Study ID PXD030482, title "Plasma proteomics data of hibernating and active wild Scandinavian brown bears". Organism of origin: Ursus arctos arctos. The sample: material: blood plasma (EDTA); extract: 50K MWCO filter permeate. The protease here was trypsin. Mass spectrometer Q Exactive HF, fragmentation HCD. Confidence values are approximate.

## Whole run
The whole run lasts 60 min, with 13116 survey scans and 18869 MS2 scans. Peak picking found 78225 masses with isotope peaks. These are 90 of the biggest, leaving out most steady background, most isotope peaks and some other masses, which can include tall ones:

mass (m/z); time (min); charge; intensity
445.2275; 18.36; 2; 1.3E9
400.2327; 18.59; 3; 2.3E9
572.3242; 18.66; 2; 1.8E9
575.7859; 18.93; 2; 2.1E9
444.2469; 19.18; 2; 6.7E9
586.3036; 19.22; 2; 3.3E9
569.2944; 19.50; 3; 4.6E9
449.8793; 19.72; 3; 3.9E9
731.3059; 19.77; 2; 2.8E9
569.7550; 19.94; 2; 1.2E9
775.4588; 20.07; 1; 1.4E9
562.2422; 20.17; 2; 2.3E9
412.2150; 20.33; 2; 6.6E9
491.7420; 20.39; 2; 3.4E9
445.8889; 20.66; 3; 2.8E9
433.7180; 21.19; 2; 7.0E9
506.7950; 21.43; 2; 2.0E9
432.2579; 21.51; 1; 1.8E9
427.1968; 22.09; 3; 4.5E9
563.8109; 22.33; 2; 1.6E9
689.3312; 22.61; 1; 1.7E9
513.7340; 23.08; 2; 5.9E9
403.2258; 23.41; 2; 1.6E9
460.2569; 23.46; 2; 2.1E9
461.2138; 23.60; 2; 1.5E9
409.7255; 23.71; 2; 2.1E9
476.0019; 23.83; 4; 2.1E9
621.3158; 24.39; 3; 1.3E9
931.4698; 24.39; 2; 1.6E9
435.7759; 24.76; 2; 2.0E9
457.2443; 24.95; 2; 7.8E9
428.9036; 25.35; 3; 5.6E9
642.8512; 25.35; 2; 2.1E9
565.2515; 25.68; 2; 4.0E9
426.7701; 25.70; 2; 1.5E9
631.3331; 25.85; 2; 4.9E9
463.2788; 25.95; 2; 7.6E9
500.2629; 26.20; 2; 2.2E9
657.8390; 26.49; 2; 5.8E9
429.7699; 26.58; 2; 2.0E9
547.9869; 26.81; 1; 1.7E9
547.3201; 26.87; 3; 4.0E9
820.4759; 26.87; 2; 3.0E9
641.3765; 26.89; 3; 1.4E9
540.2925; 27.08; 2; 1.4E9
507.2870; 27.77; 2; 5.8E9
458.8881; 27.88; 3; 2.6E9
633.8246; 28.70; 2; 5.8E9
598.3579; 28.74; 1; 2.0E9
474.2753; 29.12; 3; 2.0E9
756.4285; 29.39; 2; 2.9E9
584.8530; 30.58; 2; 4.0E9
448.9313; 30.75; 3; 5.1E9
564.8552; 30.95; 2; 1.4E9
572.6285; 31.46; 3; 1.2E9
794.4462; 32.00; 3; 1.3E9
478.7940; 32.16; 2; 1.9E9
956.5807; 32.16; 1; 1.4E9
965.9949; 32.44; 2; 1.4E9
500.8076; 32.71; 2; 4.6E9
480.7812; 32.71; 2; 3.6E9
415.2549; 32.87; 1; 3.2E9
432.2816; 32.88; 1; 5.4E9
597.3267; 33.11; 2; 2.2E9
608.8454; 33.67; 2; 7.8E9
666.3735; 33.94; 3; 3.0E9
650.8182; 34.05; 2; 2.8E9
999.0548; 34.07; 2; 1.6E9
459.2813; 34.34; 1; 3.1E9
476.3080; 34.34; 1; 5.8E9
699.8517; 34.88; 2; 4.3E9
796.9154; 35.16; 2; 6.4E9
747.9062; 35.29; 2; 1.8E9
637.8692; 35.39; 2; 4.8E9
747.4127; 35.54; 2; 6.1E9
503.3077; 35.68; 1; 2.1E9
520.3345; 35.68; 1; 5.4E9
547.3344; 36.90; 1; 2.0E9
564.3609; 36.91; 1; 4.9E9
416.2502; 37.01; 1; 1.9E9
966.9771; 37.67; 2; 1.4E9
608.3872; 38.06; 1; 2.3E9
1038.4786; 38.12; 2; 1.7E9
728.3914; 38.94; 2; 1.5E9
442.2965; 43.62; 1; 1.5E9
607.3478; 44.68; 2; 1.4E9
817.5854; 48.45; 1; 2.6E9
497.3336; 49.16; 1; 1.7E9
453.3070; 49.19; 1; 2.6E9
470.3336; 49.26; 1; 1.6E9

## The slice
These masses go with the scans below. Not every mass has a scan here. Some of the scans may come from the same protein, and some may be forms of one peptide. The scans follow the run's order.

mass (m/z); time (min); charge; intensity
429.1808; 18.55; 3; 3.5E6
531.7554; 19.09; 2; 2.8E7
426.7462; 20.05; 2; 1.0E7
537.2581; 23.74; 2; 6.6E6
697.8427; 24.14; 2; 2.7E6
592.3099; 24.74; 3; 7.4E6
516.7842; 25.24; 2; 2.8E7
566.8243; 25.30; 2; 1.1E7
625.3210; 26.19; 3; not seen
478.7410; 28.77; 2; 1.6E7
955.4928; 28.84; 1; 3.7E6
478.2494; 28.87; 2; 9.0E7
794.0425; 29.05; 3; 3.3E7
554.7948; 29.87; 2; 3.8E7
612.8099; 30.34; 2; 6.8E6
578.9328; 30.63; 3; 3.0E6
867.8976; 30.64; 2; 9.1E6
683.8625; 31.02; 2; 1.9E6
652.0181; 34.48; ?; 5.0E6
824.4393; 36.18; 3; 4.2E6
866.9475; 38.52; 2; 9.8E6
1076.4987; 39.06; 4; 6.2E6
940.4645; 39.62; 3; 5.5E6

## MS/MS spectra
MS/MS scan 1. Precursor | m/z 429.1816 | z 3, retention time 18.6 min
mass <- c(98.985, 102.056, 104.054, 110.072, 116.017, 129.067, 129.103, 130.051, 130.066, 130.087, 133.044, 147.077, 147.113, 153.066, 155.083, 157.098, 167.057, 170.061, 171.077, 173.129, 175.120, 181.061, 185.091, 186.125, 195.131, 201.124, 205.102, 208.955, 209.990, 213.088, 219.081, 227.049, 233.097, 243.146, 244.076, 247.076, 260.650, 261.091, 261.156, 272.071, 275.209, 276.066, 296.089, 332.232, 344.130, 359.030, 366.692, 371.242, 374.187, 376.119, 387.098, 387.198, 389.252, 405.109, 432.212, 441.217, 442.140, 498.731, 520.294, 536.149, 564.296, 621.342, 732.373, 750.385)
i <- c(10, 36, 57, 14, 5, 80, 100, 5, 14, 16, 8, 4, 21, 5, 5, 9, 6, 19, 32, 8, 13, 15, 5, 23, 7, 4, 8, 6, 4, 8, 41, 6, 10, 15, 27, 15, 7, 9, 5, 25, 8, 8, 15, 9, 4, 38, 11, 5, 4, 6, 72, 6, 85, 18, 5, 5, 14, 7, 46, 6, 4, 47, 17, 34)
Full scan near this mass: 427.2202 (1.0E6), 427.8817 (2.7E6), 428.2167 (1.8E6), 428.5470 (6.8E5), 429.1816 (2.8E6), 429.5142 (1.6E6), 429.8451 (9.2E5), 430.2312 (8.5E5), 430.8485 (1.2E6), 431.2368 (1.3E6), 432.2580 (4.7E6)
Annotation: 102.056 a1 | 104.054 imm(M) | 129.103 y1-H2O | 130.087 y1-NH3 | 133.044 imm(C(cam)) | 147.113 y1 | 186.125 internal GK | 195.131 y4 2+ | 205.102 internal TM-CO | 219.081 internal DM-CO | 233.097 internal TM | 243.146 internal GGK | 247.076 internal DM | 260.650 y5 2+ | 261.091 internal ME | 272.071 b2-H2O | 275.209 y2 | 276.066 internal C(+57.02)D | 332.232 y3 | 366.692 y7-H2O 2+ | 371.242 y4-H2O | 374.187 internal MGGK | 376.119 internal DME | 387.098 b3-H2O | 389.252 y4 | 405.109 b3 | 432.212 y8-H2O 2+ | 441.217 y8 2+ | 498.731 y9 2+ | 520.294 y5 | 536.149 b4 | 621.342 y6 | 732.373 y7-H2O | 750.385 y7
Candidates:
1. EC(+57.02)DMETMGGKK	99%
Source protein: Cytosolic fatty-acid binding proteins domain-containing protein (A0A452QTQ0, Ursus americanus)

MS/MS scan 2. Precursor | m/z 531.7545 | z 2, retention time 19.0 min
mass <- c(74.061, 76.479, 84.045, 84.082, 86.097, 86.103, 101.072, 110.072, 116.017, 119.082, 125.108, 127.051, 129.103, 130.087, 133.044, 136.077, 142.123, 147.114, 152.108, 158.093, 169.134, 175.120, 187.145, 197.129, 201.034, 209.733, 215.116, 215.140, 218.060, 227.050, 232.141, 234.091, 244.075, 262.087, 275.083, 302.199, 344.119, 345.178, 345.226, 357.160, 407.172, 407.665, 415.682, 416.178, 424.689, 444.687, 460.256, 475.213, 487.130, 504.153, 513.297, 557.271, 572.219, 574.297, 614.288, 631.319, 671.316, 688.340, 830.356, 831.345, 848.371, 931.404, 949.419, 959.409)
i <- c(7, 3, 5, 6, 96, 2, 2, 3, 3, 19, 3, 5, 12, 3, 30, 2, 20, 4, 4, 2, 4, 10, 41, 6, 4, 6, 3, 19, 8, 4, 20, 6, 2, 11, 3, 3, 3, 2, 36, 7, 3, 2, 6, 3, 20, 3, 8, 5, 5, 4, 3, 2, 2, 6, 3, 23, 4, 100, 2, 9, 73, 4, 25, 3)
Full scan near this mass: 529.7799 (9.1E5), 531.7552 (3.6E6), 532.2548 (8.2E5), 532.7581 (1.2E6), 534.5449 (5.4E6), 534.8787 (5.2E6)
Annotation: 74.061 imm(T) | 86.097 imm(L/I) | 133.044 imm(C(cam)) | 158.093 y1-NH3 | 175.120 y1 | 187.145 a2 | 197.129 b2-H2O | 215.116 y2-NH3 | 215.140 b2 | 218.060 internal C(+57.02)G | 232.141 y2 | 234.091 internal TC(+57.02)-CO | 244.075 internal TC(+57.02)-H2O | 262.087 internal TC(+57.02) | 275.083 internal C(+57.02)GG | 344.119 internal GGNS(+27.99) | 345.226 y3 | 357.160 b3-H2O | 415.682 y8-H2O 2+ | 416.178 y8-NH3 2+ | 424.689 y8 2+ | 460.256 y4 | 475.213 y9 2+ | 557.271 y5-NH3 | 574.297 y5 | 614.288 y6-NH3 | 631.319 y6 | 671.316 y7-NH3 | 688.340 y7 | 830.356 y8-H2O | 831.345 y8-NH3 | 848.371 y8 | 931.404 y9-H2O | 949.419 y9
Candidates:
1. ITC(+57.02)GGNS(+27.99)IGR	90%
Source protein: Ig-like domain-containing protein (A0A452SX96, Ursus maritimus)

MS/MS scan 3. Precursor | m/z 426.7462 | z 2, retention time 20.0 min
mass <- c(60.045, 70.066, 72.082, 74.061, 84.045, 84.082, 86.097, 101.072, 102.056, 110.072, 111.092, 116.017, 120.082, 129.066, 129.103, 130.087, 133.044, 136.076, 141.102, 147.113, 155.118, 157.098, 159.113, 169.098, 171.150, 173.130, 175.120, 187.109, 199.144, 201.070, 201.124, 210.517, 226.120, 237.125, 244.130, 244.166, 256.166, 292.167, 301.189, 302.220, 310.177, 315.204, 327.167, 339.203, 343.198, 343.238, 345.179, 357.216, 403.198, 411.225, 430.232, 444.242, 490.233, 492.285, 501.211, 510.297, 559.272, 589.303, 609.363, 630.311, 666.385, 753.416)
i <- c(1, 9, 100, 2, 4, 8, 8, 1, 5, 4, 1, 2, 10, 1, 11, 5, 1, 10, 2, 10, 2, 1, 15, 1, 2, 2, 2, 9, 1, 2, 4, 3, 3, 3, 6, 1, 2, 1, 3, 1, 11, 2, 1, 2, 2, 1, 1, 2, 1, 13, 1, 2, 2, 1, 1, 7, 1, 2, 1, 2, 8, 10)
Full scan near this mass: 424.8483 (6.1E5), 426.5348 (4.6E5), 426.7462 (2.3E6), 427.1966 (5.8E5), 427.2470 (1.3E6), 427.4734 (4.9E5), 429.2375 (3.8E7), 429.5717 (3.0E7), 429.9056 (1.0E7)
Annotation: 60.045 imm(S) | 72.082 imm(V) | 74.061 imm(T) | 84.082 imm(K-NH3) | 129.103 y1-H2O | 130.087 y1-NH3 | 136.076 imm(Y) | 147.113 y1 | 157.098 internal GV | 159.113 a2 | 169.098 b2-H2O | 171.150 internal VV-CO | 173.130 internal VT-CO | 187.109 b2 | 199.144 internal VV | 201.124 internal VT | 226.120 b3-H2O | 244.130 b3 | 256.166 internal GVV | 292.167 y2-H2O | 310.177 y2 | 315.204 a4 | 343.198 b4 | 357.216 internal GVVT | 411.225 y3 | 492.285 y4-H2O | 510.297 y4 | 609.363 y5 | 666.385 y6 | 753.416 y7
Candidates:
1. VSGVVTYK	99%
Source protein: Ig mu chain C region (IGHM, A0A452RQZ0, Ursus americanus)

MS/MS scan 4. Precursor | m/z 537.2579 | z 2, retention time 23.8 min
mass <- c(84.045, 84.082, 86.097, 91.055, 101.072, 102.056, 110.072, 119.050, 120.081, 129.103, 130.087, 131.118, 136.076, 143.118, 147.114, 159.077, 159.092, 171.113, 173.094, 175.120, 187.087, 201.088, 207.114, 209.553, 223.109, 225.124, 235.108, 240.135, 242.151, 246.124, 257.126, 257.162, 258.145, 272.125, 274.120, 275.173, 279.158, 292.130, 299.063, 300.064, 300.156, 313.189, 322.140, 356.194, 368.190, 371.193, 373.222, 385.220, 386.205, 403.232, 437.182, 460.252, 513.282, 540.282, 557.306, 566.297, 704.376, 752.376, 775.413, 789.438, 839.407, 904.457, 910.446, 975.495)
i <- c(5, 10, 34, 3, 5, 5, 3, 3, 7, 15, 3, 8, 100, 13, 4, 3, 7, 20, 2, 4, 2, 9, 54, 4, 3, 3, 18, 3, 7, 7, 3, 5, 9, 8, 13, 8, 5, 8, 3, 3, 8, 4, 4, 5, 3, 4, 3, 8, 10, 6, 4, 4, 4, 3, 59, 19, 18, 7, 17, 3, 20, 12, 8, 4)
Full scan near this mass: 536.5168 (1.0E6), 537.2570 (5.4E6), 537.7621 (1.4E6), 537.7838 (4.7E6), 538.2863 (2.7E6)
Annotation: 84.045 imm(Q-NH3) | 84.082 imm(K-NH3) | 101.072 imm(Q) | 129.103 y1-H2O | 130.087 y1-NH3 | 136.076 imm(Y) | 147.114 y1 | 159.077 internal AS | 159.092 imm(W) | 207.114 a2 | 235.108 b2 | 246.124 internal SW-CO | 257.126 internal QQ | 257.162 y2-H2O | 258.145 y2-NH3 | 274.120 internal SW | 275.173 y2 | 292.130 internal YQ | 322.140 b3 | 385.220 y3-H2O | 386.205 y3-NH3 | 403.232 y3 | 437.182 internal SWY | 566.297 y4 | 752.376 y5 | 839.407 y6 | 910.446 y7
Candidates:
1. YASWYQQK	99%
Source protein: Ig-like domain-containing protein (A0A452SX96, Ursus maritimus)

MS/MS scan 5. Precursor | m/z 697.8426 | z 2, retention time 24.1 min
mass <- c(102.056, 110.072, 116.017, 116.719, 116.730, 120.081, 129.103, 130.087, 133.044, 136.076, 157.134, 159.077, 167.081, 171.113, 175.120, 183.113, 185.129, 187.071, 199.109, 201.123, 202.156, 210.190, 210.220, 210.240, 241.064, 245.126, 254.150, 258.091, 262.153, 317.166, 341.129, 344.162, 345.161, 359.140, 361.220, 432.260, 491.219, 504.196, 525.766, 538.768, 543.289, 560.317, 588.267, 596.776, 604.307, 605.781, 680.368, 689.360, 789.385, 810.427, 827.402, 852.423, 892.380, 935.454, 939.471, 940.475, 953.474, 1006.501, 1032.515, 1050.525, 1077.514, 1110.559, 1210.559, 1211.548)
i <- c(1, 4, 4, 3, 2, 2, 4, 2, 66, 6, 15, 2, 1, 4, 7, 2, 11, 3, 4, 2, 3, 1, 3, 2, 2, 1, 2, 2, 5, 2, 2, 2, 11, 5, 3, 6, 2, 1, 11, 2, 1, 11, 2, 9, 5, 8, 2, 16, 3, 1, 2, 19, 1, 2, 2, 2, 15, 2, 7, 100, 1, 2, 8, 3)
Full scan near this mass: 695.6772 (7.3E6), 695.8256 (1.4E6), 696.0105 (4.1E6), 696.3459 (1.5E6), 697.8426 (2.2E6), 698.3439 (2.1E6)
Annotation: 102.056 imm(E) | 133.044 imm(C(cam)) | 136.076 imm(Y) | 157.134 a2 | 171.113 internal AV | 175.120 y1 | 185.129 b2 | 199.109 internal PT | 245.126 y2-NH3 | 258.091 internal C(+57.02)P | 262.153 y2 | 317.166 a3 | 341.129 internal C(+57.02)PT-H2O | 345.161 b3 | 359.140 internal C(+57.02)PT | 361.220 y3 | 432.260 y4 | 491.219 internal PTYE | 525.766 y9 2+ | 543.289 y5-NH3 | 560.317 y5 | 596.776 y10-H2O 2+ | 605.781 y10 2+ | 689.360 y6 | 852.423 y7 | 935.454 y8-H2O | 953.474 y8 | 1032.515 y9-H2O | 1050.525 y9 | 1210.559 y10
Candidates:
1. ALC(+57.02)PTYEQAVSR	99%
Source protein: Carbonic anhydrase (CA2, A0A8M1FJ13, Ursus maritimus)

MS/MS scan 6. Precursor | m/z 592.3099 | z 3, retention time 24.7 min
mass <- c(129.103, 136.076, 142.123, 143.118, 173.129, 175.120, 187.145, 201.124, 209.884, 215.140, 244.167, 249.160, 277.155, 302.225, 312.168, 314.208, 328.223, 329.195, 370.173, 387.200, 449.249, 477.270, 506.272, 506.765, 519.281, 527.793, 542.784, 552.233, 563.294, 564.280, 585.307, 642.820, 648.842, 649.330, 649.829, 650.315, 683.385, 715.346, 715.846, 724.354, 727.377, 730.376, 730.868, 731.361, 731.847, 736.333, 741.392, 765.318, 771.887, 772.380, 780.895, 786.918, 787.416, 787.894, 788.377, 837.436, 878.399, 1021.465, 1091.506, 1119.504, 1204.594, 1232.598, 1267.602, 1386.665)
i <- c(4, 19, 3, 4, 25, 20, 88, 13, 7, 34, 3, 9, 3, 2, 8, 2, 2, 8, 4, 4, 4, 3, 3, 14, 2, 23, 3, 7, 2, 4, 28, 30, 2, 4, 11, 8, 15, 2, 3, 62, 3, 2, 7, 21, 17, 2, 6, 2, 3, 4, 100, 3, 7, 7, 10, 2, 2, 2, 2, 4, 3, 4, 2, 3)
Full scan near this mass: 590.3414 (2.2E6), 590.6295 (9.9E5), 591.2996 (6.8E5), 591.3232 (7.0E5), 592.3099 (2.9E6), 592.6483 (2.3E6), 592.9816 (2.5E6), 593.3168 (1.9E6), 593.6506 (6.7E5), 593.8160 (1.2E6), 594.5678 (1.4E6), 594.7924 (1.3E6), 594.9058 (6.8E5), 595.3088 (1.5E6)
Annotation: 136.076 imm(Y) | 175.120 y1 | 187.145 a2 | 215.140 b2 | 249.160 internal IY-CO | 277.155 internal IY | 328.223 b3 | 370.173 y3-NH3 | 387.200 y3 | 449.249 y8 2+ | 585.307 y11 2+ | 642.820 y12 2+ | 715.346 y13-H2O 2+ | 715.846 y13-NH3 2+ | 724.354 y13 2+ | 741.392 y7 | 771.887 y14-H2O 2+ | 772.380 y14-NH3 2+ | 780.895 y14 2+ | 837.436 y15 2+ | 1267.602 y12-NH3
Candidates:
1. TLIYDGNTRPSGIPDR	75%
2. anything else	25%

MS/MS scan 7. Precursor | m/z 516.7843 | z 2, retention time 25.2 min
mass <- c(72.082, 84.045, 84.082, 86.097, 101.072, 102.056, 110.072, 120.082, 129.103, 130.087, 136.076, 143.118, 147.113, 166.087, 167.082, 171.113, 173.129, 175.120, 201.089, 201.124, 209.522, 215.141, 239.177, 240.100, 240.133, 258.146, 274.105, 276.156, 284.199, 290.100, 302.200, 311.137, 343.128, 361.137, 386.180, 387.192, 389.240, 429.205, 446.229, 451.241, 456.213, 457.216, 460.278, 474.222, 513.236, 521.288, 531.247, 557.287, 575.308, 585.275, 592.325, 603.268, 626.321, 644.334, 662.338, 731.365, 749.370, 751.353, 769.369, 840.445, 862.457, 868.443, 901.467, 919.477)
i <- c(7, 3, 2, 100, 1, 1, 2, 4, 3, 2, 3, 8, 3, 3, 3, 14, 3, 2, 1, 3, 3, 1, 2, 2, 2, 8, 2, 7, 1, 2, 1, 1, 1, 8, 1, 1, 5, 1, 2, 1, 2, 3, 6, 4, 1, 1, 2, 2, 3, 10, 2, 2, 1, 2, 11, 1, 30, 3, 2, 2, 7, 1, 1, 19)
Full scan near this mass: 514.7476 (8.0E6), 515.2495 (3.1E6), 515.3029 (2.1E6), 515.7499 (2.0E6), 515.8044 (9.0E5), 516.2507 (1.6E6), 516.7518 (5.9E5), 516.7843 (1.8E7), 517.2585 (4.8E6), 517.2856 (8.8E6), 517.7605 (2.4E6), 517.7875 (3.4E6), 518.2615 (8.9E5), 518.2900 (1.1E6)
Annotation: 84.045 imm(E-H2O) | 84.082 imm(K-NH3) | 86.097 imm(L/I) | 102.056 imm(E) | 129.103 y1-H2O | 130.087 y1-NH3 | 143.118 a2 | 147.113 y1 | 171.113 b2 | 173.129 internal LS-CO | 201.124 internal LS | 258.146 y2-H2O | 274.105 internal SDA | 276.156 y2 | 284.199 b3 | 290.100 internal SSD | 361.137 internal SSDA | 389.240 y3 | 451.241 y9-H2O 2+ | 460.278 y4 | 575.308 y5 | 626.321 b7-H2O | 644.334 b7 | 662.338 y6 | 731.365 y7-H2O | 749.370 y7 | 862.457 y8 | 868.443 b9-H2O | 901.467 y9-H2O | 919.477 y9
Candidates:
1. LGLSSDAIEK	99%
Source protein: Cytosolic fatty-acid binding proteins domain-containing protein (A0A452QTQ0, Ursus americanus)

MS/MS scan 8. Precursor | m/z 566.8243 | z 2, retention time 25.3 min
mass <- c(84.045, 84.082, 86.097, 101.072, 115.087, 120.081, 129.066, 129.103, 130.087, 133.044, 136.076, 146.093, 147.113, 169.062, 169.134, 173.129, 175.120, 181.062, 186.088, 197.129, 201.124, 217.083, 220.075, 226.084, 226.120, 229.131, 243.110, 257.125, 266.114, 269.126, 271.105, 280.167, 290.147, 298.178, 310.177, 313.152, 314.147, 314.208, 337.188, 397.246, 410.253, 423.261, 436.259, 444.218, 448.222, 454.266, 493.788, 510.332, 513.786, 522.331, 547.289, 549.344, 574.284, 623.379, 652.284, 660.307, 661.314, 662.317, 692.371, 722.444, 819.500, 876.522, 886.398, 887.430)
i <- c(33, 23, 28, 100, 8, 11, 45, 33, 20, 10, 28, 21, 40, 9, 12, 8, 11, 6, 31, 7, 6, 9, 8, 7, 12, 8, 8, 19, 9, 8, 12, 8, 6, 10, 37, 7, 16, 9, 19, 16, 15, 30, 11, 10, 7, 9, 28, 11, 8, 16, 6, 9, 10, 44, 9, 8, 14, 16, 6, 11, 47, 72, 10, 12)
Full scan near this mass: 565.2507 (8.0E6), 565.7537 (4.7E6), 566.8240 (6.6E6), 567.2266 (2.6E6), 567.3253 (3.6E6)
Annotation: 84.045 imm(Q-NH3) | 84.082 imm(K-NH3) | 86.097 imm(L/I) | 101.072 a2 | 129.066 b2 | 129.103 y1-H2O | 130.087 y1-NH3 | 136.076 imm(Y) | 147.113 y1 | 169.134 internal PV-CO | 173.129 internal VT-CO | 186.088 internal GQ | 197.129 internal PV | 201.124 internal VT | 229.131 a3 | 243.110 internal GQG | 257.125 b3 | 280.167 internal PVT-H2O | 298.178 internal PVT | 310.177 y2 | 314.147 b4 | 314.208 internal TVI | 397.246 internal PVTV | 410.253 y7 2+ | 423.261 y3 | 493.788 y9-H2O 2+ | 510.332 internal PVTVI | 522.331 y4 | 623.379 y5 | 692.371 b8-H2O | 722.444 y6 | 819.500 y7 | 876.522 y8
Candidates:
1. AGQGPVTVIYK	75%
2. anything else	25%

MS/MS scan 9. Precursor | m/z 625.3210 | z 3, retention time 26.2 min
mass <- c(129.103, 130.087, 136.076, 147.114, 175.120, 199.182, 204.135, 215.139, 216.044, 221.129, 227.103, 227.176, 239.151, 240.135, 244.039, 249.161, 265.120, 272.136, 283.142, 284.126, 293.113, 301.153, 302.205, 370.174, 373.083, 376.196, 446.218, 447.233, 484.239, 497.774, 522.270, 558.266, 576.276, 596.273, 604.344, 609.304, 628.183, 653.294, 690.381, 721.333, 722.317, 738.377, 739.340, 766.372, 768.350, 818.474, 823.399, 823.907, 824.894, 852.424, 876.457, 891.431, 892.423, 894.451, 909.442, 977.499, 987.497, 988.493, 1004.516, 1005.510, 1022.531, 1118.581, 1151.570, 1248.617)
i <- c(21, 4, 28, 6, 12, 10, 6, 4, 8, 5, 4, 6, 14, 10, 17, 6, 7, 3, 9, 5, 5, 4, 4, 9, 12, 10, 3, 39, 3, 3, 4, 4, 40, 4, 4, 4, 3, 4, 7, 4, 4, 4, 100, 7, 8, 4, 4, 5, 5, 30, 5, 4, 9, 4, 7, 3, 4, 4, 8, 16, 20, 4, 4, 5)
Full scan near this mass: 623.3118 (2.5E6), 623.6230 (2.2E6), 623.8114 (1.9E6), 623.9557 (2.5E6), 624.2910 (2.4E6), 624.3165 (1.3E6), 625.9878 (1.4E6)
Annotation: 136.076 imm(Y) | 175.120 y1 | 199.182 internal LI-CO | 227.103 internal PE | 227.176 internal LI | 239.151 b2-H2O | 240.135 b2-NH3 | 265.120 internal YE-CO | 272.136 y2-NH3 | 283.142 internal PGQ | 284.126 internal PEG | 293.113 internal YE | 370.174 y6 2+ | 376.196 y3 | 446.218 b9-H2O 2+ | 447.233 y4 | 522.270 b5-NH3 | 558.266 y5-H2O | 576.276 y5 | 596.273 internal PGQSPE | 609.304 b6-NH3 | 721.333 y6-H2O | 722.317 y6-NH3 | 739.340 y6 | 852.424 b8 | 891.431 b9-H2O | 892.423 b9-NH3 | 909.442 b9 | 1004.516 b10-H2O | 1005.510 b10-NH3 | 1022.531 b10 | 1118.581 b11-NH3 | 1151.570 y10 | 1248.617 y11
Candidates:
1. QKPGQSPEGLIYEASNR	75%
2. anything else	25%

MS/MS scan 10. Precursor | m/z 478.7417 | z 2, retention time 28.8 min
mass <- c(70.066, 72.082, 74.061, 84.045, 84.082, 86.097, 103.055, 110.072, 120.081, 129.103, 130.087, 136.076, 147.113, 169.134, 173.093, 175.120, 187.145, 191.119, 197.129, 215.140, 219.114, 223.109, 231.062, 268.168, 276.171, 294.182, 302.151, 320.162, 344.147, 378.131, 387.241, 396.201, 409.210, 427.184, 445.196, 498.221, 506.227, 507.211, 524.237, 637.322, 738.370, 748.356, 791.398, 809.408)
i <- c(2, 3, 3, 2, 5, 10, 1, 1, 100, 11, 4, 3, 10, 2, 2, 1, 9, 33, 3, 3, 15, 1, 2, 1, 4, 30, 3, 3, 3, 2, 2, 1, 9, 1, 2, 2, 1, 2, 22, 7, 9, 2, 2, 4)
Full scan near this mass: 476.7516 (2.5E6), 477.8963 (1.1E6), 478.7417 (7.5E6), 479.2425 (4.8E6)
Annotation: 74.061 imm(T) | 84.082 imm(K-NH3) | 86.097 imm(L/I) | 120.081 imm(F) | 129.103 y1-H2O | 130.087 y1-NH3 | 147.113 y1 | 173.093 internal AT | 187.145 internal TL-CO | 191.119 a2 | 197.129 internal TL-H2O | 215.140 internal TL | 219.114 b2 | 231.062 internal N(+0.98)D | 276.171 y2-H2O | 294.182 y2 | 302.151 b3-H2O | 320.162 b3 | 344.147 internal LN(+0.98)D | 378.131 internal N(+0.98)DF | 396.201 y7-H2O 2+ | 409.210 y3 | 445.196 internal TLN(+0.98)D | 506.227 y4-H2O | 507.211 y4-NH3 | 524.237 y4 | 637.322 y5 | 738.370 y6 | 791.398 y7-H2O | 809.408 y7
Candidates:
1. FATLN(+0.98)DFK	99%
Source protein: Beta-2-glycoprotein 1 (APOH, A0A452RRK4, Ursus americanus)

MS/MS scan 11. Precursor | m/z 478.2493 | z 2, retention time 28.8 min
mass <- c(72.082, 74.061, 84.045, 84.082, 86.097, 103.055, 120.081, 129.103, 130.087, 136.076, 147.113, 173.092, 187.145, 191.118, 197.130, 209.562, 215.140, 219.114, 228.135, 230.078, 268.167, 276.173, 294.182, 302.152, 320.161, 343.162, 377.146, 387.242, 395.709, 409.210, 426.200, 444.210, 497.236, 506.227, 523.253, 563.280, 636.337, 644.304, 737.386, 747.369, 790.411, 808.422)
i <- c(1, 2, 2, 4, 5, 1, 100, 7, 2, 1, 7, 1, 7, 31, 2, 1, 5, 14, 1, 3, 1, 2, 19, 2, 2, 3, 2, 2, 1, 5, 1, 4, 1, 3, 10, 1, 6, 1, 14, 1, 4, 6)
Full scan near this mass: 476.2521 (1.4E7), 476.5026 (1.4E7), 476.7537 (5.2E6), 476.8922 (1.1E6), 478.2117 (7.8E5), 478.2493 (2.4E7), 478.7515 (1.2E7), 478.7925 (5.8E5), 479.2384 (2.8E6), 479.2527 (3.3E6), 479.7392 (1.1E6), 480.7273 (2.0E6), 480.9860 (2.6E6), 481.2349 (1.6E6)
Relative to scan 10, the neutral mass is about 0.98 Da lighter. Shared peaks include that scan's b2, b3, y1, y2 and y3. Shifted by that mass: scan 10's y4 to 523.253, y5 to 636.337, y6 to 737.386, y7 to 808.422.
Annotation: 74.061 imm(T) | 84.082 imm(K-NH3) | 86.097 imm(L/I) | 120.081 imm(F) | 129.103 y1-H2O | 130.087 y1-NH3 | 147.113 y1 | 173.092 internal AT | 187.145 internal TL-CO | 191.118 a2 | 197.130 internal TL-H2O | 215.140 internal TL | 219.114 b2 | 228.135 internal LN | 230.078 internal ND | 276.173 y2-H2O | 294.182 y2 | 302.152 b3-H2O | 320.161 b3 | 343.162 internal LND | 377.146 internal NDF | 395.709 y7-H2O 2+ | 409.210 y3 | 444.210 internal TLND | 506.227 y4-NH3 | 523.253 y4 | 636.337 y5 | 644.304 b6-H2O | 737.386 y6 | 790.411 y7-H2O | 808.422 y7
Candidates:
1. FATLNDFK	99%
Source protein: Beta-2-glycoprotein 1 (APOH, A0A452RRK4, Ursus americanus)

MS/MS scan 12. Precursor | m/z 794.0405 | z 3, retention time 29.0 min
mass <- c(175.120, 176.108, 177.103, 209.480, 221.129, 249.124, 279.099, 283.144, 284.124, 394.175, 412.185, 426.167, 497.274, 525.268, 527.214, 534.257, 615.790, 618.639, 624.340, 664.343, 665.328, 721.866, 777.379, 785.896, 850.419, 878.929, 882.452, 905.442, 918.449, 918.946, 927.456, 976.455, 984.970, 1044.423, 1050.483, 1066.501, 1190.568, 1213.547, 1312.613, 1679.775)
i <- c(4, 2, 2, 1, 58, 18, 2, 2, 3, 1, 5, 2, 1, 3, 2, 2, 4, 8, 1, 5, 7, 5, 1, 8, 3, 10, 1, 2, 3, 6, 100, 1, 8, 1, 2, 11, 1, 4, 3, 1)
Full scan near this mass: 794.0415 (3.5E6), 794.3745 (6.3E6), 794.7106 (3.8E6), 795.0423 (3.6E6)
Annotation: 175.120 y1 | 221.129 a2 | 249.124 b2 | 279.099 internal YD | 284.124 internal PGE | 394.175 b3-H2O | 412.185 b3 | 426.167 internal FYD | 525.268 internal PGEQI | 527.214 b4 | 534.257 y9 2+ | 615.790 y10 2+ | 624.340 internal PGEQIV | 664.343 y6 | 665.328 y11 2+ | 721.866 y12 2+ | 777.379 y13-NH3 2+ | 785.896 y13 2+ | 850.419 y14 2+ | 878.929 y15 2+ | 918.449 y16-H2O 2+ | 918.946 y16-NH3 2+ | 927.456 y16 2+ | 976.455 y17-NH3 2+ | 984.970 y17 2+ | 1050.483 y9-NH3 | 1066.501 y18 2+ | 1213.547 y10-NH3 | 1312.613 y11-NH3
Candidates:
1. TFYDPGEQIVYSC(+57.02)RPGYTAR	99%
Source protein: Beta-2-glycoprotein 1 (APOH, A0A452RRK4, Ursus americanus)

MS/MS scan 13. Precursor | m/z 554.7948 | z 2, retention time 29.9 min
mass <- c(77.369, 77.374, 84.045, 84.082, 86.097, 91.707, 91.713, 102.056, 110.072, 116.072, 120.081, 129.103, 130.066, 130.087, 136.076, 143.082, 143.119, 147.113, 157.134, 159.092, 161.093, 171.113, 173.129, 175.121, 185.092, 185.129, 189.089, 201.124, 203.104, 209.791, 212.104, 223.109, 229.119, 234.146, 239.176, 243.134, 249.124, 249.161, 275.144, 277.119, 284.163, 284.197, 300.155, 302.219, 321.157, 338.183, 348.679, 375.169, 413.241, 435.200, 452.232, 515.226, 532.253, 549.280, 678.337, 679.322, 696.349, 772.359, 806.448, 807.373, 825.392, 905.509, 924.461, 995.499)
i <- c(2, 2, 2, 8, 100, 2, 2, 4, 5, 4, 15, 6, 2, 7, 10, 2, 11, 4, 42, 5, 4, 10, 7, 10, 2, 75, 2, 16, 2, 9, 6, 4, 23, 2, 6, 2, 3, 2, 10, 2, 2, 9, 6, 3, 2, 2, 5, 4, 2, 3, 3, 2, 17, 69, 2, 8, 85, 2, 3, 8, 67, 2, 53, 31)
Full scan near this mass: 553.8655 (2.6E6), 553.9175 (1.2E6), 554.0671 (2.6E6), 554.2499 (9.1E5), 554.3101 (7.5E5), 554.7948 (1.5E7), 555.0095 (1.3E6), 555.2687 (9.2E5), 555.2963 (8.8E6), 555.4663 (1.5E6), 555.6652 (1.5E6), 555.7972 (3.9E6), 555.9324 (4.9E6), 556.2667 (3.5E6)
Annotation: 84.045 imm(E-H2O) | 86.097 imm(L/I) | 102.056 imm(E) | 120.081 imm(F) | 136.076 imm(Y) | 143.119 internal AV-CO | 157.134 a2 | 171.113 internal AV | 175.121 y1 | 185.129 b2 | 201.124 internal VE-CO | 212.104 internal PN | 229.119 internal VE | 249.124 internal EF-CO | 275.144 y4 2+ | 277.119 internal EF | 284.197 b3 | 300.155 internal AVE | 321.157 y2-NH3 | 338.183 y2 | 348.679 y5 2+ | 375.169 internal PNY | 413.241 b4 | 435.200 y3-NH3 | 532.253 y4-NH3 | 549.280 y4 | 679.322 y5-NH3 | 696.349 y5 | 825.392 y6 | 924.461 y7 | 995.499 y8
Candidates:
1. IAVEFPNYR	99%
Source protein: Cytosolic fatty-acid binding proteins domain-containing protein (A0A452QTQ0, Ursus americanus)

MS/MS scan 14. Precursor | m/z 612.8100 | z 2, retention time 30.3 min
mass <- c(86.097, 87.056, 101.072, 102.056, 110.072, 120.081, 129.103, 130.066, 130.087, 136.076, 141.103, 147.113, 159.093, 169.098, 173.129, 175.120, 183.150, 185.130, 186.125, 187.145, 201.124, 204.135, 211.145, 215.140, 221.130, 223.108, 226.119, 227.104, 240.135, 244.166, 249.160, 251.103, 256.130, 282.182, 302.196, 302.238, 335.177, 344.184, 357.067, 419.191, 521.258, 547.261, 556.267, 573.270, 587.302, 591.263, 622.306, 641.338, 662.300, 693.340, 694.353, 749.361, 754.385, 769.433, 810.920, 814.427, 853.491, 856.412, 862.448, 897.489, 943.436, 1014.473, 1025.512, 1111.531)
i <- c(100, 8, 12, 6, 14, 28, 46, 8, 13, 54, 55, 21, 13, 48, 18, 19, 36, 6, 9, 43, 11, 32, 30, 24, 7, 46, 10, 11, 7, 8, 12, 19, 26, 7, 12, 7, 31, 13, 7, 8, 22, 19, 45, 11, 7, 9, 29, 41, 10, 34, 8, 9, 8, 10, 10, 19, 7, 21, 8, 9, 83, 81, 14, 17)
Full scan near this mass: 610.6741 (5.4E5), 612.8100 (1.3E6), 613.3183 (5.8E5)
Annotation: 86.097 imm(L/I) | 129.103 y1-H2O | 130.087 y1-NH3 | 136.076 imm(Y) | 141.103 internal PA-CO | 147.113 y1 | 159.093 imm(W) | 169.098 internal PA | 183.150 a2 | 186.125 y2-H2O | 204.135 y2 | 211.145 b2 | 223.108 internal SY-CO | 251.103 internal SY | 256.130 internal PAS | 282.182 b3 | 335.177 y3 | 419.191 internal PASY | 521.258 y4 | 547.261 y10-H2O 2+ | 556.267 y10 2+ | 622.306 y5 | 693.340 y6 | 856.412 y7 | 943.436 y8 | 1014.473 y9 | 1111.531 y10
Candidates:
1. LPASYATWMGK	99%
Source protein: Xaa-Pro dipeptidase (PEPD, A0A8M1G1Z7, Ursus maritimus)

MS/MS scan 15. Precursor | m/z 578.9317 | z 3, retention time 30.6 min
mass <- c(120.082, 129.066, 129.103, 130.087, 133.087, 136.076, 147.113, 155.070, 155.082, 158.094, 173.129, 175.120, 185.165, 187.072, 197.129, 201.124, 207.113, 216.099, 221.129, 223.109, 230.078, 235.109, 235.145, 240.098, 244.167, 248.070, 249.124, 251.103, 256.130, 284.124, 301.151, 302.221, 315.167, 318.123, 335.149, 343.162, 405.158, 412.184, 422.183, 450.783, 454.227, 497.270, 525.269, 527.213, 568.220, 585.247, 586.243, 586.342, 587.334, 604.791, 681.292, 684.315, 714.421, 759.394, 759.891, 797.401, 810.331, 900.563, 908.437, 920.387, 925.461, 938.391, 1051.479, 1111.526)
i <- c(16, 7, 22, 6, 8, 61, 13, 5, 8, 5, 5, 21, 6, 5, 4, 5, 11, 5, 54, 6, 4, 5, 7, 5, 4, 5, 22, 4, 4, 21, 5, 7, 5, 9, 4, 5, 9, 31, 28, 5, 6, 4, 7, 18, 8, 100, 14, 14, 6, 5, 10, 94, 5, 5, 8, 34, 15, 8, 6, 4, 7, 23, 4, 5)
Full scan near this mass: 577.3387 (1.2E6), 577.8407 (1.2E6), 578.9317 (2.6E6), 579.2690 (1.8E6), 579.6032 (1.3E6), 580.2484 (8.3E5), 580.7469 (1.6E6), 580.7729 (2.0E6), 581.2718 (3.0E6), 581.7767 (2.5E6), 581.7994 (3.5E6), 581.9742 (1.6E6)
Compared with scan 12, this peptide measures about 645.33 Da lighter. Recurring here: scan 12's b2, b3, b4 and y1. Moved by the same mass, divided by the ion's charge: that scan's y16 2+ to 604.791 (y10 2+ here).
Annotation: 120.082 imm(F) | 136.076 imm(Y) | 155.082 internal PG | 158.094 y1-NH3 | 175.120 y1 | 187.072 internal GE | 221.129 a2 | 223.109 internal YS-CO | 248.070 internal SC(+57.02) | 249.124 b2 | 251.103 internal YS | 284.124 y4-H2O 2+ | 318.123 y2-NH3 | 335.149 y2 | 405.158 y3-NH3 | 412.184 b3 | 422.183 y3 | 454.227 y7-H2O 2+ | 525.269 internal PGEQI | 527.213 b4 | 568.220 y4-NH3 | 585.247 y4 | 604.791 y10 2+ | 681.292 b6 | 684.315 y5 | 797.401 y6 | 810.331 b7 | 908.437 y7-NH3 | 920.387 b8-H2O | 925.461 y7 | 938.391 b8 | 1051.479 b9 | 1111.526 y9
Candidates:
1. TFYDPGEQIVYSC(+57.02)R	99%
Source protein: Beta-2-glycoprotein 1 (APOH, A0A452RRK4, Ursus americanus)

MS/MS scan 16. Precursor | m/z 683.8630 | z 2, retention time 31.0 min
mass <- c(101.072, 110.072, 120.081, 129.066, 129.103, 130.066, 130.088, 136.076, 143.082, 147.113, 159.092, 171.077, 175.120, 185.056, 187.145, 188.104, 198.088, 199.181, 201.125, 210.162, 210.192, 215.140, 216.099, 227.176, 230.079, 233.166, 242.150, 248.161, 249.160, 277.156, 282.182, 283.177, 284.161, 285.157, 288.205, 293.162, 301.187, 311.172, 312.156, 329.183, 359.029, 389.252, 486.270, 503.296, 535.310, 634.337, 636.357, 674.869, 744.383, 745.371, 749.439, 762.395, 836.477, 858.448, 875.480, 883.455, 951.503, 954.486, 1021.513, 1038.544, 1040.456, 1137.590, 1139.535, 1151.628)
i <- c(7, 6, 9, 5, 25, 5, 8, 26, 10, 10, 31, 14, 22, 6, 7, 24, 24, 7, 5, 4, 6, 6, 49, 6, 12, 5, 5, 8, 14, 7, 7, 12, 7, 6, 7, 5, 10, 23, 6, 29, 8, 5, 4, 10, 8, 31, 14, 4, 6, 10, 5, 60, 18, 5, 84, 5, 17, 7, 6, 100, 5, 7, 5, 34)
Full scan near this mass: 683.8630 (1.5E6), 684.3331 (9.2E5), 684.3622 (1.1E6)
Annotation: 136.076 imm(Y) | 159.092 imm(W) | 175.120 y1 | 188.104 a3 | 198.088 b3-H2O | 216.099 b3 | 249.160 internal LY-CO | 277.156 internal LY | 301.187 a4 | 311.172 b4-H2O | 329.183 b4 | 744.383 y6-H2O | 745.371 y6-NH3 | 762.395 y6 | 858.448 y7-NH3 | 875.480 y7 | 1021.513 y8-NH3 | 1038.544 y8 | 1151.628 y9
Candidates:
1. GTGLYLEWKSGR	35%
2. GTGLYELWKSGR	30%
3. anything else	35%

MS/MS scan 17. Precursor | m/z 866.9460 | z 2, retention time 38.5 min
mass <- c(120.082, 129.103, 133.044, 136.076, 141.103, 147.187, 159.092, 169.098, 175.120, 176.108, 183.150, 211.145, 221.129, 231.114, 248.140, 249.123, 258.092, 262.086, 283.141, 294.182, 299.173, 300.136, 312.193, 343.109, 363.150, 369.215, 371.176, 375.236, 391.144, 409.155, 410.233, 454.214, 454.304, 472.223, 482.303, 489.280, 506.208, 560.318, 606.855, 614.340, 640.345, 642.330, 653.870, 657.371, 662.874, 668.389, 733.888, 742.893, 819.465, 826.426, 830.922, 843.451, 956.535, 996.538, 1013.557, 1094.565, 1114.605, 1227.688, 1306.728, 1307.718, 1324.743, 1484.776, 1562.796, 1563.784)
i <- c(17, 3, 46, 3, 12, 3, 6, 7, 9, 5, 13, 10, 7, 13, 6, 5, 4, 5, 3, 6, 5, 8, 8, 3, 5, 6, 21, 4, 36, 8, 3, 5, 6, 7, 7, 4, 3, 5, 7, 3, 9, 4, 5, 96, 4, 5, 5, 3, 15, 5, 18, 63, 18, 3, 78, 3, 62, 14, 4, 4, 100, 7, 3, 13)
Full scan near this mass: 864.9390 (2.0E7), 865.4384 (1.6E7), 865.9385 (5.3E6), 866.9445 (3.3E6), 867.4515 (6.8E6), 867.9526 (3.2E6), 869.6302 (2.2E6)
Annotation: 120.082 imm(F) | 133.044 imm(C(cam)) | 141.103 internal PA-CO | 159.092 imm(W) | 169.098 internal PA | 175.120 y1 | 183.150 internal PL-CO | 211.145 internal PL | 221.129 a2 | 231.114 b2-H2O | 249.123 b2 | 258.092 internal C(+57.02)P | 262.086 internal TC(+57.02) | 283.141 internal PAN | 294.182 internal PLT-H2O | 312.193 internal PLT | 369.215 internal PLTG | 371.176 internal C(+57.02)PL | 375.236 y3 | 391.144 b3-H2O | 409.155 b3 | 472.223 internal TC(+57.02)PL | 482.303 internal PLTGL | 489.280 y4 | 506.208 b4 | 560.318 y5 | 640.345 y6-NH3 | 653.870 y12-H2O 2+ | 657.371 y6 | 662.874 y12 2+ | 733.888 y13-H2O 2+ | 742.893 y13 2+ | 826.426 y7-NH3 | 843.451 y7 | 956.535 y8 | 996.538 y9-NH3 | 1013.557 y9 | 1114.605 y10 | 1227.688 y11 | 1306.728 y12-H2O | 1307.718 y12-NH3 | 1324.743 y12 | 1484.776 y13
Candidates:
1. FTC(+57.02)PLTGLWPANSLR	99%
Source protein: Beta-2-glycoprotein 1 (APOH, A0A452RRK4, Ursus americanus)

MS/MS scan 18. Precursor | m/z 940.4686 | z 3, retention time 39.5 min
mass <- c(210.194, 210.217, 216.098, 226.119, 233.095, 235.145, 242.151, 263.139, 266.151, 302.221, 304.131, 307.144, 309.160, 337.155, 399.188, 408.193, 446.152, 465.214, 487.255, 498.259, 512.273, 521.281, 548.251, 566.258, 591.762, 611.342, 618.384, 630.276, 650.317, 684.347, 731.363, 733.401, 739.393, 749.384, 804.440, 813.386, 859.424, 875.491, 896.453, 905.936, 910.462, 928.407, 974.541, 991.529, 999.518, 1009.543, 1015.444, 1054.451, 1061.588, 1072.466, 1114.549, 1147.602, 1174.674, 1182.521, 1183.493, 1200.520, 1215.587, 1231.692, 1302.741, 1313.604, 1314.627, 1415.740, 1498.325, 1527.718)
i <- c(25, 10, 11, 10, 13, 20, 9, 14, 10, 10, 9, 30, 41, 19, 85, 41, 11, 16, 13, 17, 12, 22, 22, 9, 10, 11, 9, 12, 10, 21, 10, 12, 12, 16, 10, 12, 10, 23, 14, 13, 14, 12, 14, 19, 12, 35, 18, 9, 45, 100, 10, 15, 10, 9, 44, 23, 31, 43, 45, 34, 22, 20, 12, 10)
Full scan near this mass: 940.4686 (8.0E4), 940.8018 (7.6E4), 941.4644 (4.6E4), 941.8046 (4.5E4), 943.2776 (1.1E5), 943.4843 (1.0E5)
Annotation: 216.098 internal SQ | 235.145 a2 | 242.151 internal LQ | 263.139 b2 | 307.144 y2 | 399.188 internal PSVD | 408.193 y3 | 498.259 internal PSVDV | 521.281 y4 | 591.762 y10-H2O 2+ | 611.342 internal PSVDVL | 650.317 b6 | 684.347 y5 | 731.363 b7-H2O | 749.384 b7 | 813.386 y6 | 896.453 b8 | 905.936 y16 2+ | 928.407 y7 | 991.529 b9-H2O | 1009.543 b9 | 1015.444 y8 | 1054.451 y9-H2O | 1072.466 y9 | 1182.521 y10-H2O | 1183.493 y10-NH3 | 1200.520 y10 | 1313.604 y11 | 1527.718 y13
Candidates:
1. YVATSQVFLPSVDVLQGSDEYLTC(+57.02)K	99%
Source protein: Ig mu chain C region (IGHM, A0A452RQZ0, Ursus americanus)

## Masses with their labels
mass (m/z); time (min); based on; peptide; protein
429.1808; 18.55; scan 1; EC(+57.02)DMETMGGKK; Cytosolic fatty-acid binding proteins domain-containing protein (A0A452QTQ0)
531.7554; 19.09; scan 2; ITC(+57.02)GGNS(+27.99)IGR; Ig-like domain-containing protein (A0A452SX96)
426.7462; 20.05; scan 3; VSGVVTYK; IGHM
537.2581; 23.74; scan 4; YASWYQQK; Ig-like domain-containing protein (A0A452SX96)
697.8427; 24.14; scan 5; ALC(+57.02)PTYEQAVSR; CA2
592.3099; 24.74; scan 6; TLIYDGNTRPSGIPDR (uncertain); -
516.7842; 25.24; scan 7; LGLSSDAIEK; Cytosolic fatty-acid binding proteins domain-containing protein (A0A452QTQ0)
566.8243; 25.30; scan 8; AGQGPVTVIYK (uncertain); -
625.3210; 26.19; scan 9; QKPGQSPEGLIYEASNR (uncertain); -
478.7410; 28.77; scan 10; FATLN(+0.98)DFK; APOH
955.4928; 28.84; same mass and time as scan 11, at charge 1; FATLNDFK; APOH
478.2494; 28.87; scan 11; FATLNDFK; APOH
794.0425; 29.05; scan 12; TFYDPGEQIVYSC(+57.02)RPGYTAR; APOH
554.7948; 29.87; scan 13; IAVEFPNYR; Cytosolic fatty-acid binding proteins domain-containing protein (A0A452QTQ0)
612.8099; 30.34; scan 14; LPASYATWMGK; PEPD
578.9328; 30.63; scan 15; TFYDPGEQIVYSC(+57.02)R; APOH
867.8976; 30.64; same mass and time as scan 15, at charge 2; TFYDPGEQIVYSC(+57.02)R; APOH
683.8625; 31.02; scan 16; GTGLYLEWKSGR (only a guess); -
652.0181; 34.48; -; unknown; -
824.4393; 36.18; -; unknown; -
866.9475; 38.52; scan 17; FTC(+57.02)PLTGLWPANSLR; APOH
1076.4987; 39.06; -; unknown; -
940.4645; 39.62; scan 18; YVATSQVFLPSVDVLQGSDEYLTC(+57.02)K; IGHM

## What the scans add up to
- Scans 1, 7 and 13: 3 peptides of Cytosolic fatty-acid binding proteins domain-containing protein (A0A452QTQ0, Ursus americanus). These scans cover residues 22-31, 69-79 and 91-99 of its 128 residues.
- Scans 2 and 4: 2 peptides of Ig-like domain-containing protein (A0A452SX96, Ursus maritimus). These scans cover residues 39-48 and 50-57 of its 147 residues.
- Scans 3 and 18: 2 peptides of Ig mu chain C region (IGHM, A0A452RQZ0, Ursus americanus). These scans cover residues 42-66 and 148-155 of its 480 residues.
- Scans 10, 11, 12, 15 and 17: 4 peptides of Beta-2-glycoprotein 1 (APOH, A0A452RRK4, Ursus americanus). These scans cover residues 39-58, 64-78 and 150-157 of its 345 residues.